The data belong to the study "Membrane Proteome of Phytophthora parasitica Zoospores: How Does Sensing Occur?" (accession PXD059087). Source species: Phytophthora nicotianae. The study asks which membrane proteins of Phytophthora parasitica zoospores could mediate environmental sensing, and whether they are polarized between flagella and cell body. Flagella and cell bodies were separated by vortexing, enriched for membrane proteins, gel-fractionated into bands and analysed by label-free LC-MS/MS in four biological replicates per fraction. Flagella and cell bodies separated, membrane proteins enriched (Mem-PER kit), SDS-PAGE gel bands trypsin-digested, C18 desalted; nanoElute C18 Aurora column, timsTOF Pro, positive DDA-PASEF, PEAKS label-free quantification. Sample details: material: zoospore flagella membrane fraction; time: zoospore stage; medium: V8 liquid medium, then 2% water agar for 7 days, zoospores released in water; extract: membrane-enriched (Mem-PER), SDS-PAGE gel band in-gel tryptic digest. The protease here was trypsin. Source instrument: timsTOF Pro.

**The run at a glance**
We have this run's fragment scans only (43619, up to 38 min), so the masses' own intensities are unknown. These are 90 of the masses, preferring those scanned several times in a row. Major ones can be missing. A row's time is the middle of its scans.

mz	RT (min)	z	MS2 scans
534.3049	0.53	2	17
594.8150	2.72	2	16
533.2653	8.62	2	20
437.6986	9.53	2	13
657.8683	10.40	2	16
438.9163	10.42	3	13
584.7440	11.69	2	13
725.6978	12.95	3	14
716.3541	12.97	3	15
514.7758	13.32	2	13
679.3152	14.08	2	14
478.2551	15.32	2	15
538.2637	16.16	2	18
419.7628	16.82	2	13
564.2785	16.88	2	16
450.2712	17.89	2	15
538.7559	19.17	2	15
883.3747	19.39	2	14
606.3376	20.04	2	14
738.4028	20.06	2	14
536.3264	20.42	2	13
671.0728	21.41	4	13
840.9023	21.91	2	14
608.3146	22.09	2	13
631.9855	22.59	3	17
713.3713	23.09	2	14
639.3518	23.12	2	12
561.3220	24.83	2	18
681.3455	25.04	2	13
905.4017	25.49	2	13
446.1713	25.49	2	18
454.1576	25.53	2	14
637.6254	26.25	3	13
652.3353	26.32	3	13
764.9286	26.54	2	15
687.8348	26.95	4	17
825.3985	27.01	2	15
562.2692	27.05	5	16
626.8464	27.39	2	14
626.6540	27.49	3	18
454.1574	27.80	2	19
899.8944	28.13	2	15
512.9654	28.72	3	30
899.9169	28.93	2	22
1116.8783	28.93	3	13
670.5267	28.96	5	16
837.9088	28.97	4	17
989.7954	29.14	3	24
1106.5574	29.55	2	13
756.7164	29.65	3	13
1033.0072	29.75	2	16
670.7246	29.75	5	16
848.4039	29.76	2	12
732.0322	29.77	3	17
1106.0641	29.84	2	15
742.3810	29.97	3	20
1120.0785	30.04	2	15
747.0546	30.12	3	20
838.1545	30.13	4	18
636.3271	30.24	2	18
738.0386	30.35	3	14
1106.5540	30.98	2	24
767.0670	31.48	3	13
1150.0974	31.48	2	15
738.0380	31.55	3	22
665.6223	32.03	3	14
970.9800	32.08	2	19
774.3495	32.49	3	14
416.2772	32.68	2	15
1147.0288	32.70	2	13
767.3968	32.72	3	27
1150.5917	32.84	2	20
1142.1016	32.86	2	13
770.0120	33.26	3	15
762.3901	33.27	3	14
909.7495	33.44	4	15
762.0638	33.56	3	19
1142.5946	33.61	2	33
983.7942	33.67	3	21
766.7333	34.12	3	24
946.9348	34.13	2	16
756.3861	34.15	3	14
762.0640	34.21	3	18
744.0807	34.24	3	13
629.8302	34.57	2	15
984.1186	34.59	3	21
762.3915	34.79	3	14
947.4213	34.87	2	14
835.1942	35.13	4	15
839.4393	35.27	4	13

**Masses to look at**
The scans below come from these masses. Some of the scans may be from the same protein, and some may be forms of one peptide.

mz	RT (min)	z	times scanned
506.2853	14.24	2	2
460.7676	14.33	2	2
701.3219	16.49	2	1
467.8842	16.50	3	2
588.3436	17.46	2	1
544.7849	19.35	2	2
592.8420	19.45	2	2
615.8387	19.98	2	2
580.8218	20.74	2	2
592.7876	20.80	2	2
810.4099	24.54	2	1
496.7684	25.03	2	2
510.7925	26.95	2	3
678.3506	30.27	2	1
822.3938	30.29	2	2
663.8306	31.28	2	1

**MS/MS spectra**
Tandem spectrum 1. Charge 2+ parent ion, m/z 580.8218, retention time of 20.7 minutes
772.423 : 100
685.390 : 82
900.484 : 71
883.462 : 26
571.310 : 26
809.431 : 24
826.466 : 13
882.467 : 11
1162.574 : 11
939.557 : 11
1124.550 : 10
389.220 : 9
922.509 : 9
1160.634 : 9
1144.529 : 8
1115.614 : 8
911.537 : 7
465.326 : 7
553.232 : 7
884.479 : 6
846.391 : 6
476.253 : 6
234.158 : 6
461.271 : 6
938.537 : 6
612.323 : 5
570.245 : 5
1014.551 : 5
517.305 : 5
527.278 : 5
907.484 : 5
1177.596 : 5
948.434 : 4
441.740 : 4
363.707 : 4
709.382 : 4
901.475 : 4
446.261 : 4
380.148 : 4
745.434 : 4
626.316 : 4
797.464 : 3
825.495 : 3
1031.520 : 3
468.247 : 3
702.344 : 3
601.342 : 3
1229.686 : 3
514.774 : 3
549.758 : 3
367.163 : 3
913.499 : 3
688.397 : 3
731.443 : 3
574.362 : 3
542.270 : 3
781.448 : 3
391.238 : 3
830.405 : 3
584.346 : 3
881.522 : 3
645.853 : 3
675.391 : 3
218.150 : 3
Proposed peptides:
1. FIQSPAADIAK (99%)
Assigned peaks: y2 at 218.15; b3 at 389.22; y9-H2O^2 at 441.74; y4 at 446.26; int(PAADI) at 468.25; b4 at 476.25; y5 at 517.31; y6-NH3 at 571.31; y7 at 685.39; y8 at 772.42; b8 at 830.41; y9-H2O at 882.47; y9-NH3 at 883.46; y9 at 900.48; parent at 1160.63

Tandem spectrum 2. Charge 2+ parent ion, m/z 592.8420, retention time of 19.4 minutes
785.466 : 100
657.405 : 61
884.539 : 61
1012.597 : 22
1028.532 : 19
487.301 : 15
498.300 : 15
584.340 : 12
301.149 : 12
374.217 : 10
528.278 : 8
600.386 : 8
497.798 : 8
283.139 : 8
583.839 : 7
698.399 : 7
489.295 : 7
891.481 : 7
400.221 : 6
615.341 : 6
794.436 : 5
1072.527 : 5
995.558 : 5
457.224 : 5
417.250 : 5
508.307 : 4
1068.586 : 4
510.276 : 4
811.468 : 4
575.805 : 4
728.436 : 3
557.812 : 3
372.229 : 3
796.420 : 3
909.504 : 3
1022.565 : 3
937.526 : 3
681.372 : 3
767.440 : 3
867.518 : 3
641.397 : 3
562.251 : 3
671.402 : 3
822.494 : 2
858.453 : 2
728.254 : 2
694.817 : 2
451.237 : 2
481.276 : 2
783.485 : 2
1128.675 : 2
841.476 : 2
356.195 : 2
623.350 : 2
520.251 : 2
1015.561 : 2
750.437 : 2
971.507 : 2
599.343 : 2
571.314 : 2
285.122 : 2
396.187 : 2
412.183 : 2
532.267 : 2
Proposed peptides:
1. ATQVQGLLAQR (99%)
Assigned peaks: b3-H2O at 283.14; b3 at 301.15; int(QVQ) at 356.20; a4 at 372.23; y3 at 374.22; b4 at 400.22; y4 at 487.30; b5-H2O at 510.28; b5 at 528.28; parent-H2O^2 at 583.84; y5 at 600.39; y6 at 657.41; y7 at 785.47; b8-NH3 at 794.44; b8 at 811.47; y8-NH3 at 867.52; y8 at 884.54; y9-NH3 at 995.56; y9 at 1012.60

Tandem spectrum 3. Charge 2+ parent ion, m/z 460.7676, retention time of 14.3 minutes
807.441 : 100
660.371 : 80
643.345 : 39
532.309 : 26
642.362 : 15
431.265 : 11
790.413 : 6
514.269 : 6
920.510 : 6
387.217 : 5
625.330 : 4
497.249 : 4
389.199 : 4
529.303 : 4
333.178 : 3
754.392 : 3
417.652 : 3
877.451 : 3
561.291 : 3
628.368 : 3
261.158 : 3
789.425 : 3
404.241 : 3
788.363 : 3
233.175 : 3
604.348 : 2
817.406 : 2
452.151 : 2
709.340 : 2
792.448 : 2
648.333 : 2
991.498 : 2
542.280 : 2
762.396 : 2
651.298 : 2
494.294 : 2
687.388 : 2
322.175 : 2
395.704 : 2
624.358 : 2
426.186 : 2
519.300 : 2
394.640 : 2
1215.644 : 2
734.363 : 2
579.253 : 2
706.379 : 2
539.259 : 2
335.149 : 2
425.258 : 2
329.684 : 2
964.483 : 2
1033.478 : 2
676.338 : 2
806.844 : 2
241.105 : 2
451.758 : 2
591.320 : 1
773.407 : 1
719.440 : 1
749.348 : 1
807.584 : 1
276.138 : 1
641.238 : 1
Proposed peptides:
1. IFQTGLNK (99%)
Assigned peaks: b2 at 261.16; y6-NH3^2 at 322.18; y7-NH3^2 at 395.70; y4 at 431.27; parent-H2O^2 at 451.76; y5 at 532.31; b6-H2O at 642.36; b6-NH3 at 643.35; b6 at 660.37; y7-H2O at 789.43; y7-NH3 at 790.41; y7 at 807.44

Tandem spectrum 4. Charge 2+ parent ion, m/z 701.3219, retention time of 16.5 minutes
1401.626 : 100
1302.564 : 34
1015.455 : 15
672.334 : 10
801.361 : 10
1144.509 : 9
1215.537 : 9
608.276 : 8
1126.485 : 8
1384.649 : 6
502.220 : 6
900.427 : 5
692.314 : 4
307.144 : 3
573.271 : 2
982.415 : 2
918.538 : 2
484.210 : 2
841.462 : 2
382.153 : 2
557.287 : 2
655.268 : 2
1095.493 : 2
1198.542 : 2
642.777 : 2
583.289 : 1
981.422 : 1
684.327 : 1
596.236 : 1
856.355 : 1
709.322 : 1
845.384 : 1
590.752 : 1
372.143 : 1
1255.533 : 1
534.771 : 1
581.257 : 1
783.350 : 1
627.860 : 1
Proposed peptides:
1. VSAEDVEDHIC(cam)K (99%)
Assigned peaks: y2 at 307.14; b5-H2O at 484.21; b5 at 502.22; y4 at 557.29; y10^2 at 608.28; y11-H2O^2 at 642.78; parent-H2O^2 at 692.31; y6-H2O at 783.35; y6 at 801.36; y7 at 900.43; b9 at 982.42; y8 at 1015.46; b10 at 1095.49; y9-H2O at 1126.49; y9 at 1144.51; y10 at 1215.54; b11 at 1255.53; y11 at 1302.56

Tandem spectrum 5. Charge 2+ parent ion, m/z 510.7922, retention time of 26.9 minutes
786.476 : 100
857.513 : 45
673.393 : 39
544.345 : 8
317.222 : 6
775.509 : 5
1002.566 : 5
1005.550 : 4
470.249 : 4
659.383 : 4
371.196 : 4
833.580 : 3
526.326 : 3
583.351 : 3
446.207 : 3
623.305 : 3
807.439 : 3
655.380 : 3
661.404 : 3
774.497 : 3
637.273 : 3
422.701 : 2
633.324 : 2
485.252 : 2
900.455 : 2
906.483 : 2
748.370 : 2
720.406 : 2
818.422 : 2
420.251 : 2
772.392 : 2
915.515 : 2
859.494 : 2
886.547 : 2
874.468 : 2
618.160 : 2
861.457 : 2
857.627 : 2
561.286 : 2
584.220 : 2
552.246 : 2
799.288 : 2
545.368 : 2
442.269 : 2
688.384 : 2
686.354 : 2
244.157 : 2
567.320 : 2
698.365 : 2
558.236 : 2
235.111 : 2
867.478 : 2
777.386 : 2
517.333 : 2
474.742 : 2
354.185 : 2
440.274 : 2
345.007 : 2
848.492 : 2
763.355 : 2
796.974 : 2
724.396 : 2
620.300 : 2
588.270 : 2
Proposed peptides:
1. YALEQVLGK (99%)
Assigned peaks: b2 at 235.11; y3 at 317.22; int(LEQ) at 371.20; y8-H2O^2 at 420.25; y5 at 544.35; b5-NH3 at 588.27; y6-H2O at 655.38; y6 at 673.39; b6-H2O at 686.35; y7 at 786.48; y8 at 857.51; b8 at 874.47

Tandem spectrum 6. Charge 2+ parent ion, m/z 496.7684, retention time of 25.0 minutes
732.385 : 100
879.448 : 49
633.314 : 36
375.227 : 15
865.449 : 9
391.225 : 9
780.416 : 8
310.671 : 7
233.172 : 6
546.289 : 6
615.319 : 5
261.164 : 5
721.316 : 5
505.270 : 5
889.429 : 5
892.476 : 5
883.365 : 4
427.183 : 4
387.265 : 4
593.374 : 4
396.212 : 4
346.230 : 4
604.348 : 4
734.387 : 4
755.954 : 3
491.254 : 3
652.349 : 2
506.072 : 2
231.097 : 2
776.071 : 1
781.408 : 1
Proposed peptides:
1. IFVEELDK (95%)
Assigned peaks: b2 at 261.16; y3 at 375.23; y5 at 633.31; y6 at 732.39; y7 at 879.45

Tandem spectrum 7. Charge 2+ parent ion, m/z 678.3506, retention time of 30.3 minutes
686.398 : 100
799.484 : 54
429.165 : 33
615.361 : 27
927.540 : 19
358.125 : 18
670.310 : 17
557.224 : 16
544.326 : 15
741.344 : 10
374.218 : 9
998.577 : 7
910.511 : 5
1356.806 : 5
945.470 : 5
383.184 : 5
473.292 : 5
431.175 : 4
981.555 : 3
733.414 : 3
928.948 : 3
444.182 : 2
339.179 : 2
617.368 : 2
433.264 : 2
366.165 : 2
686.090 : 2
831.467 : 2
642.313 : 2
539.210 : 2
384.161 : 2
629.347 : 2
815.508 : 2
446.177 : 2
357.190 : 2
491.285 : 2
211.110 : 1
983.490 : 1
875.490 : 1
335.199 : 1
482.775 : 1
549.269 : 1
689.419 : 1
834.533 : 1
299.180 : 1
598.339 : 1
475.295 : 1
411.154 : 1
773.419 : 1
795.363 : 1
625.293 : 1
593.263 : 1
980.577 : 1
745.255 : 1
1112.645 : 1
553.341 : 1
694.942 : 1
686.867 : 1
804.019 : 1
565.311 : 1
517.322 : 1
Proposed peptides:
1. (ac)-ADEAQIAAAVQAR (99%)
Assigned peaks: y3-NH3 at 357.19; b3 at 358.13; y3 at 374.22; b4-H2O at 411.15; b4 at 429.17; y4 at 473.29; y10-NH3^2 at 491.29; b5-H2O at 539.21; y5 at 544.33; b5 at 557.22; y6-NH3 at 598.34; y6 at 615.36; a6 at 642.31; b6 at 670.31; y7 at 686.40; b7 at 741.34; b8-NH3 at 795.36; y8 at 799.48; y9-NH3 at 910.51; y9 at 927.54; y10-NH3 at 981.56; y10 at 998.58

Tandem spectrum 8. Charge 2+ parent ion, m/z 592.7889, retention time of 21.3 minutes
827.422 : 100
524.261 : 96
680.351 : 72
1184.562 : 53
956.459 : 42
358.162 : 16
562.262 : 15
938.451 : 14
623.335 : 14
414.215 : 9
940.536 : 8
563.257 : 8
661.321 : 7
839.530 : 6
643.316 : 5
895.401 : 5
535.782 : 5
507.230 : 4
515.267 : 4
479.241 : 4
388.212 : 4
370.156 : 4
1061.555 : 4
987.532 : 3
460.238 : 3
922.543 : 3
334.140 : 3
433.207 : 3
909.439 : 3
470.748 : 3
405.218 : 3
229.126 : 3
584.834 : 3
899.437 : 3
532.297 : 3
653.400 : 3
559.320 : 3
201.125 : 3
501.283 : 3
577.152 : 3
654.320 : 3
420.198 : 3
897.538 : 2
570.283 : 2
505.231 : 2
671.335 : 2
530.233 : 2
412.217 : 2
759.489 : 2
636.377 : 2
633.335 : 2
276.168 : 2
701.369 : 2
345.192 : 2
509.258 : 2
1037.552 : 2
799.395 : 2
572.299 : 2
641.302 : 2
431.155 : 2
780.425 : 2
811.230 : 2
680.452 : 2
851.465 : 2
Proposed peptides:
1. DLEFGVPHDR (99%)
Assigned peaks: a2 at 201.13; int(EFG) at 334.14; b3 at 358.16; y7^2 at 414.22; int(EFGV) at 433.21; b4 at 505.23; y4-NH3 at 507.23; y4 at 524.26; b5 at 562.26; y5 at 623.34; b6-H2O at 643.32; b6 at 661.32; y6 at 680.35; y7 at 827.42; y8-H2O at 938.45; y8 at 956.46

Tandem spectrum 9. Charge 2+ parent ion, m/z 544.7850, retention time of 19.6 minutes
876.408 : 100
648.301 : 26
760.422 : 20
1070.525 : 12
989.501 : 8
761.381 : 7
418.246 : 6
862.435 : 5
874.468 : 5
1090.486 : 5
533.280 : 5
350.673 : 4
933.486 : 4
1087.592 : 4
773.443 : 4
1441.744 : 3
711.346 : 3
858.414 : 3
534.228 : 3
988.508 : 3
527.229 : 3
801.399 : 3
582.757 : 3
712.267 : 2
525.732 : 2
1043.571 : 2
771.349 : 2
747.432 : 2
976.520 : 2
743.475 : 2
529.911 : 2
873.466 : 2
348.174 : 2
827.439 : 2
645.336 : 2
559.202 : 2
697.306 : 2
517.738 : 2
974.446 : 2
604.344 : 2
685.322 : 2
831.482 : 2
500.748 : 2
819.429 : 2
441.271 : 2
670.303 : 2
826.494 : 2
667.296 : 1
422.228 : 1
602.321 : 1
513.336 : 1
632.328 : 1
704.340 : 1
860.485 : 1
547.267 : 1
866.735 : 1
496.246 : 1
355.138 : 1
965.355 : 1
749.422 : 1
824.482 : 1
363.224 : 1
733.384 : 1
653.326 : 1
Proposed peptides:
1. VIDLDDGSVR (99%)
Assigned peaks: y4 at 418.25; b4 at 441.27; y5 at 533.28; y6 at 648.30; b6-H2O at 653.33; y7 at 761.38; y8-H2O at 858.41; y8 at 876.41; y9 at 989.50

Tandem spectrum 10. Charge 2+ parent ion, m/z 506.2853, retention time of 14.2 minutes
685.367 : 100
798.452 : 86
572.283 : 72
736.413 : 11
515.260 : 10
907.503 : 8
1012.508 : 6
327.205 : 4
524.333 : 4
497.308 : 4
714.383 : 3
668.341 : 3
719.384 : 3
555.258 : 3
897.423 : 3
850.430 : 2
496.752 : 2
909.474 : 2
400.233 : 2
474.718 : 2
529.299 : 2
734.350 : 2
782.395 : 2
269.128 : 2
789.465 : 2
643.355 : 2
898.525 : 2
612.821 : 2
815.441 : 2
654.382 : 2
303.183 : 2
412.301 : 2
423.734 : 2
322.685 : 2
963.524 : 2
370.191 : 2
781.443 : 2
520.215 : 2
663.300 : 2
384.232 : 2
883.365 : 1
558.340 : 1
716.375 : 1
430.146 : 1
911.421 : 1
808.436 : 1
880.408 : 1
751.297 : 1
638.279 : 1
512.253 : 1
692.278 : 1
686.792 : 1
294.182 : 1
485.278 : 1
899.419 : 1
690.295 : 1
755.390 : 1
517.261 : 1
Proposed peptides:
1. NVIIGPDQR (99%)
Assigned peaks: y2 at 303.18; b3 at 327.21; b5 at 497.31; y4 at 515.26; y5-NH3 at 555.26; y5 at 572.28; y6-NH3 at 668.34; y6 at 685.37; y7 at 798.45

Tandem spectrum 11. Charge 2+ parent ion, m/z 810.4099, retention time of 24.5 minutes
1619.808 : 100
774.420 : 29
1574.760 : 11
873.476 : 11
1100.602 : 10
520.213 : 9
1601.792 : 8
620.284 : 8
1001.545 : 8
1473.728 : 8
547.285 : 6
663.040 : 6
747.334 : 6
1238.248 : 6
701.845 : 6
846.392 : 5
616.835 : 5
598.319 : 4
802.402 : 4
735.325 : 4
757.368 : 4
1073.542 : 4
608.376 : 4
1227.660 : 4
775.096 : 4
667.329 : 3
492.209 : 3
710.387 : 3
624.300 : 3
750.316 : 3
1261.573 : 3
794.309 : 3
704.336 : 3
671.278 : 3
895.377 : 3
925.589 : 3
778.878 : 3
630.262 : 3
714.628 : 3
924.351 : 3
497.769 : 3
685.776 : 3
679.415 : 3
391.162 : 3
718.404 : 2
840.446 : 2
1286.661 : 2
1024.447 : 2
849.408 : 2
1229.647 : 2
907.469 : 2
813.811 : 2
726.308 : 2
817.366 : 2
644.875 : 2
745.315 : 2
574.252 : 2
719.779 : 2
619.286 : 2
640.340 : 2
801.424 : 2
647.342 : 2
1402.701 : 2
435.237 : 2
Proposed peptides:
1. FADGEVQVQVGESVR (99%)
Assigned peaks: b4 at 391.16; a5 at 492.21; b5 at 520.21; y5 at 547.29; b7 at 747.33; y7 at 774.42; b8 at 846.39; y8 at 873.48; y9 at 1001.55; b10 at 1073.54; y10 at 1100.60; y11 at 1229.65; y12 at 1286.66; parent at 1619.81

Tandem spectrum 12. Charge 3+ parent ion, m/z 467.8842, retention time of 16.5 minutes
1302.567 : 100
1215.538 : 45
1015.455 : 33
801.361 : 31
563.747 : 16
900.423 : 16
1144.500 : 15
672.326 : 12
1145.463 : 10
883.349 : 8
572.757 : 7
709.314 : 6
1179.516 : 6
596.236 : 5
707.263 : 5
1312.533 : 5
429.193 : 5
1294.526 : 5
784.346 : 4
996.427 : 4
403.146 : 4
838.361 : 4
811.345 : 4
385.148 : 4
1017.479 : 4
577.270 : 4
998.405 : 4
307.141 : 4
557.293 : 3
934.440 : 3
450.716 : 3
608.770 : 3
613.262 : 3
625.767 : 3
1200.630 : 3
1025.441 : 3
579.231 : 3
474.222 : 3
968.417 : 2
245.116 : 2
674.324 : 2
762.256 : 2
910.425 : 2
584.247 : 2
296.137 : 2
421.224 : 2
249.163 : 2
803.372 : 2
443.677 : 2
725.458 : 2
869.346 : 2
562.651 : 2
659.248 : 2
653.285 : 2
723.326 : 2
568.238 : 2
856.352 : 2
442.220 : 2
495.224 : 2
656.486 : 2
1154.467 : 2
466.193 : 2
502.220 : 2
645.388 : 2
Same neutral mass as scan 4, at another charge and at about the same time. The peaks in common include scan 4's y2, y4, y6, y7, y8, y9, y10 and y11.
Proposed peptides:
1. VSAEDVEDHIC(cam)K (99%)
Assigned peaks: y2 at 307.14; int(SAED) at 403.15; y7^2 at 450.72; a5 at 474.22; int(EDHI) at 495.22; b5 at 502.22; y4 at 557.29; y9-H2O^2 at 563.75; y9^2 at 572.76; y5 at 672.33; y6-NH3 at 784.35; y6 at 801.36; y7 at 900.42; y8-NH3 at 998.41; y8 at 1015.46; y9 at 1144.50; y10 at 1215.54; y11 at 1302.57

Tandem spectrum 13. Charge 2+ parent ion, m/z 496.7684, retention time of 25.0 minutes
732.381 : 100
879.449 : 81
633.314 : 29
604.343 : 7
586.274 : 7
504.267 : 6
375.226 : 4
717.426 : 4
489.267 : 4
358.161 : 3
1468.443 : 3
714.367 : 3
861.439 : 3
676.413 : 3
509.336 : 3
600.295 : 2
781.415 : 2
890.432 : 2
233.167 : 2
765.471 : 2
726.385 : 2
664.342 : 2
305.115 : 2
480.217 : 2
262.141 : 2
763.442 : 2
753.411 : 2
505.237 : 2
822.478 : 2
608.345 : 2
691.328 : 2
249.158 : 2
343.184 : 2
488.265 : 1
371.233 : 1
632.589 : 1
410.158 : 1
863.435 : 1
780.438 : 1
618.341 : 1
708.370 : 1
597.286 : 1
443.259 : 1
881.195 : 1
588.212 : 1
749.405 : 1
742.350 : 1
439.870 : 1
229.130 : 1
Same precursor as scan 6 and at about the same time. The peaks in common include scan 6's y3, y5, y6 and y7.
Proposed peptides:
1. IFVEELDK (99%)
Assigned peaks: a2 at 233.17; y2 at 262.14; int(VEE) at 358.16; y3 at 375.23; y4 at 504.27; y5 at 633.31; y6-H2O at 714.37; y6 at 732.38; y7-H2O at 861.44; y7 at 879.45

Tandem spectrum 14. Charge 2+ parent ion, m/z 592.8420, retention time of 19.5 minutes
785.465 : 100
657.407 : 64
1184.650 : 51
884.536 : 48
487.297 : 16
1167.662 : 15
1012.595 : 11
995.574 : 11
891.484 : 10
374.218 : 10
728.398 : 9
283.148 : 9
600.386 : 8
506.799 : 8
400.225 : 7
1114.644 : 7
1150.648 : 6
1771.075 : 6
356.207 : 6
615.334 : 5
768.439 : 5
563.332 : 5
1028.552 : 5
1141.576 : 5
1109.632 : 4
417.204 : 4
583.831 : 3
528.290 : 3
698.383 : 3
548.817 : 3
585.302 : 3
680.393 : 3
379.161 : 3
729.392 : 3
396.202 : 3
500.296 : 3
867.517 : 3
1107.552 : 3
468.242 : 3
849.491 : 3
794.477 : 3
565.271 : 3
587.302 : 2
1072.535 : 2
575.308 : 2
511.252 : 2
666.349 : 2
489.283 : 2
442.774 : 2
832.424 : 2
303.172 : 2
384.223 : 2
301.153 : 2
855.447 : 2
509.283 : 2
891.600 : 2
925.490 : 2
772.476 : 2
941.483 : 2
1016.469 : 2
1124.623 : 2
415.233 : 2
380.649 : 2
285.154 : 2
The same precursor as scan 2 and at about the same time. Shared peaks include scan 2's b5, y3, y4, y5, y6, y7, y8 and y9.
Proposed peptides:
1. ATQVQGLLAQR (99%)
Assigned peaks: b3 at 301.15; y2 at 303.17; y3-H2O at 356.21; y3 at 374.22; b4 at 400.23; y8^2 at 442.77; y4 at 487.30; y9^2 at 506.80; b5-NH3 at 511.25; b5 at 528.29; y10-NH3^2 at 548.82; parent-H2O^2 at 583.83; b6 at 585.30; y5 at 600.39; y6 at 657.41; b7 at 698.38; y7-NH3 at 768.44; y7 at 785.47; y8-NH3 at 867.52; y8 at 884.54; y9-NH3 at 995.57; y9 at 1012.60

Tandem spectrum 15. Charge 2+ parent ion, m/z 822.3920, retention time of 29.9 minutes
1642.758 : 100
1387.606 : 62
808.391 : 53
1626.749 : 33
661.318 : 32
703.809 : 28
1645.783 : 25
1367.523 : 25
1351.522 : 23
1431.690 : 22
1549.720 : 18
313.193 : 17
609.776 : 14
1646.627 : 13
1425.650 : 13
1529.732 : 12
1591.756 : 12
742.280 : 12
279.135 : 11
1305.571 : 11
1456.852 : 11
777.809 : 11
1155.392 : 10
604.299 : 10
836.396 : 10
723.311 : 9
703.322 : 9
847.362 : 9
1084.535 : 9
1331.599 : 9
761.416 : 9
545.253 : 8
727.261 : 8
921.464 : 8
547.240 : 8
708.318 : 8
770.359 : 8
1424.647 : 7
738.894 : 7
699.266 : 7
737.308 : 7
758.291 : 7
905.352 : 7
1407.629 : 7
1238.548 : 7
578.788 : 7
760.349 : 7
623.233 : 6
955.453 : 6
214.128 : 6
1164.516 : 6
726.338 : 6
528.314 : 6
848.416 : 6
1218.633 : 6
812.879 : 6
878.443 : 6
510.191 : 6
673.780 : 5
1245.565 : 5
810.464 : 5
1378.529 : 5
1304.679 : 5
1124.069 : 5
Proposed peptides:
1. NVVSC(cam)YIFGSPESGK (99%)
Assigned peaks: b3 at 313.19; y6 at 604.30; y7 at 661.32; b6 at 723.31; y8 at 808.39; b7 at 836.40; y9 at 921.46; y10 at 1084.54; y12 at 1331.60; y14 at 1529.73

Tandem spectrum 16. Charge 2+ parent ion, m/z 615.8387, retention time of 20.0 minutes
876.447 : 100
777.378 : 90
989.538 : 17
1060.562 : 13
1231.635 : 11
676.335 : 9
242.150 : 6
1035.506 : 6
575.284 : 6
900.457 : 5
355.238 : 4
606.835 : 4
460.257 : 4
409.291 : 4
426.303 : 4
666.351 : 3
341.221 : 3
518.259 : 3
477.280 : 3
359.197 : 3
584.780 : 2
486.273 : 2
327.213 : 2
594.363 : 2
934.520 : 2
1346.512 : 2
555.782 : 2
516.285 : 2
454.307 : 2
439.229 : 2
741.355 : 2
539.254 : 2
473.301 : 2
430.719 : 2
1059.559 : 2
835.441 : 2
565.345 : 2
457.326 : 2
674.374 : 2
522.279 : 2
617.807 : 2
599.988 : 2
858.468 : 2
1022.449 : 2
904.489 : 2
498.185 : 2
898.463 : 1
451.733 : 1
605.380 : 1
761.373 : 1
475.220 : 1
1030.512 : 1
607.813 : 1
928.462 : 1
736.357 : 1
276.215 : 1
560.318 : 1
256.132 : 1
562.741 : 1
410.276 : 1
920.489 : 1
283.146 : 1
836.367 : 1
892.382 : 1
Proposed peptides:
1. GIAIVTTDTSPR (99%)
Assigned peaks: b3 at 242.15; b4 at 355.24; b5 at 454.31; y4 at 460.26; y9-H2O^2 at 486.27; y10-NH3^2 at 522.28; y5 at 575.28; parent-H2O^2 at 606.84; y6 at 676.34; y7 at 777.38; y8 at 876.45; y9 at 989.54; y10 at 1060.56

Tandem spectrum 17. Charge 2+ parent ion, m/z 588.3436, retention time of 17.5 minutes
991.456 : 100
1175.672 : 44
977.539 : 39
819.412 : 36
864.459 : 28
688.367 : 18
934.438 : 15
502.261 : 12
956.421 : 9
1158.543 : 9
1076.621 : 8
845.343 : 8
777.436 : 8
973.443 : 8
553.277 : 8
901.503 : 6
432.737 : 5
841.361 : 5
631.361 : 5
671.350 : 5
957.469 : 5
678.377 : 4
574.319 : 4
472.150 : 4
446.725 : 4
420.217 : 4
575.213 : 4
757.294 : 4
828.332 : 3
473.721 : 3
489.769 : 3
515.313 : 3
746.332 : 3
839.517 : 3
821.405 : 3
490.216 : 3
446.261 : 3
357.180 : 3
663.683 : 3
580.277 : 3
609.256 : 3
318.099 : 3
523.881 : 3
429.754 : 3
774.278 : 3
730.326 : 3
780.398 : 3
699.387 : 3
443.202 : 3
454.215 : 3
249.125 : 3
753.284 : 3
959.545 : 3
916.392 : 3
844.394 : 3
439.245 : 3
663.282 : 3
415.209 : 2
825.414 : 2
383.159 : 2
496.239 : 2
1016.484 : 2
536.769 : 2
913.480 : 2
Proposed peptides:
1. VVISFKPETR (65%)
Assigned peaks: y7^2 at 432.74; y4 at 502.26; y6 at 777.44; y7 at 864.46; y8-H2O at 959.55; y8 at 977.54; y9 at 1076.62

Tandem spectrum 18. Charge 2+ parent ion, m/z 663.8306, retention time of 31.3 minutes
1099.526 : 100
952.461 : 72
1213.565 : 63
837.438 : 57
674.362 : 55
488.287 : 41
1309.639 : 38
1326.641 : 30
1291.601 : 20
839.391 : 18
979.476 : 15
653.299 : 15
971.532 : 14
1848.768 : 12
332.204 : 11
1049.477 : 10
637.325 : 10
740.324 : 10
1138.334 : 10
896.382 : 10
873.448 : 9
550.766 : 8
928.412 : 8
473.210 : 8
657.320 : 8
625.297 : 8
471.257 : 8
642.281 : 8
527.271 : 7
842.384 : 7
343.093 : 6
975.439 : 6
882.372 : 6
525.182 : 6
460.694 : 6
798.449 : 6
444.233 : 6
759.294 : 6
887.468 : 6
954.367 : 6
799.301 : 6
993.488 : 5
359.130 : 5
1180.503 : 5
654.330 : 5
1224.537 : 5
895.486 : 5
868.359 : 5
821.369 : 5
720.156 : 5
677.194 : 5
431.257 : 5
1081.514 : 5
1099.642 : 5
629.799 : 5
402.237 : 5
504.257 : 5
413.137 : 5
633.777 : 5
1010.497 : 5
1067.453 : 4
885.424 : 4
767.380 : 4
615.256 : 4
Proposed peptides:
1. INFDYWGVQGK (99%)
Assigned peaks: y4 at 431.26; y5-NH3 at 471.26; b4-NH3 at 473.21; y5 at 488.29; a5 at 625.30; b5 at 653.30; y6 at 674.36; b6-H2O at 821.37; y7 at 837.44; b7 at 896.38; y8 at 952.46; y9-H2O at 1081.51; y9 at 1099.53; y10 at 1213.57

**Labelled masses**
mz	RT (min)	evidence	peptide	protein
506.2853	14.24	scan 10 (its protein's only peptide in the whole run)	NVIIGPDQR	Probable pectate lyase F (A0A0W8CVH4) (rests on one peptide)
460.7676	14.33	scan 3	IFQTGLNK	ribose-phosphate diphosphokinase (W2H2Q6)
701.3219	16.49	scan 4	VSAEDVEDHIC(cam)K	40S ribosomal protein S13 (W2JFA8)
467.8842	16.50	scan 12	VSAEDVEDHIC(cam)K	40S ribosomal protein S13 (W2JFA8)
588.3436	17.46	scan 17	VVISFKPETR (uncertain)	Mitochondrial Rho GTPase (W2HV01), if the peptide is right
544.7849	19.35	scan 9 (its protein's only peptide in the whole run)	VIDLDDGSVR	3-hydroxybenzoate 6-hydroxylase 1 (W2G470) (rests on one peptide)
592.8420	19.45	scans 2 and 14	ATQVQGLLAQR	Actin-related protein 2/3 complex subunit 5 (W2LAM4)
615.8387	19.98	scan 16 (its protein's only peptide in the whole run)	GIAIVTTDTSPR	S-formylglutathione hydrolase (W2MAJ7) (rests on one peptide)
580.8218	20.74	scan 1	FIQSPAADIAK	ribose-phosphate diphosphokinase (W2H2Q6)
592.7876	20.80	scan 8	DLEFGVPHDR	ribose-phosphate diphosphokinase (W2H2Q6)
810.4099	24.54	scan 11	FADGEVQVQVGESVR	ribose-phosphate diphosphokinase (W2H2Q6)
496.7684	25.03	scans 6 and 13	IFVEELDK	Mitochondrial Rho GTPase (W2HV01)
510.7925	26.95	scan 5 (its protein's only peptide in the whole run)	YALEQVLGK	Uncharacterized protein (W2M5A4) (rests on one peptide)
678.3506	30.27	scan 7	(ac)-ADEAQIAAAVQAR	Actin-related protein 2/3 complex subunit 5 (W2LAM4)
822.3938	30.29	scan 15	NVVSC(cam)YIFGSPESGK	Mitochondrial Rho GTPase (W2HV01)
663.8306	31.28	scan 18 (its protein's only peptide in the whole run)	INFDYWGVQGK	Phosphatidylinositol transfer protein N-terminal domain-containing protein (W2K072) (rests on one peptide)

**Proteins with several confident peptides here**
- Scans 1, 3, 8 and 11: 4 peptides of ribose-phosphate diphosphokinase (L914_06408, W2H2Q6). These scans cover residues 93-102, 163-177, 239-249 and 320-327 of its 475 residues.
- Scans 2, 7 and 14: 2 peptides of Actin-related protein 2/3 complex subunit 5 (L914_07624, W2LAM4). These scans cover residues 18-41 of its 141 residues.
- Scans 6, 13 and 15: 2 peptides of Mitochondrial Rho GTPase (L916_21090, W2HV01). These scans cover residues 449-463 and 532-539 of its 672 residues. Scan 17 may belong here too.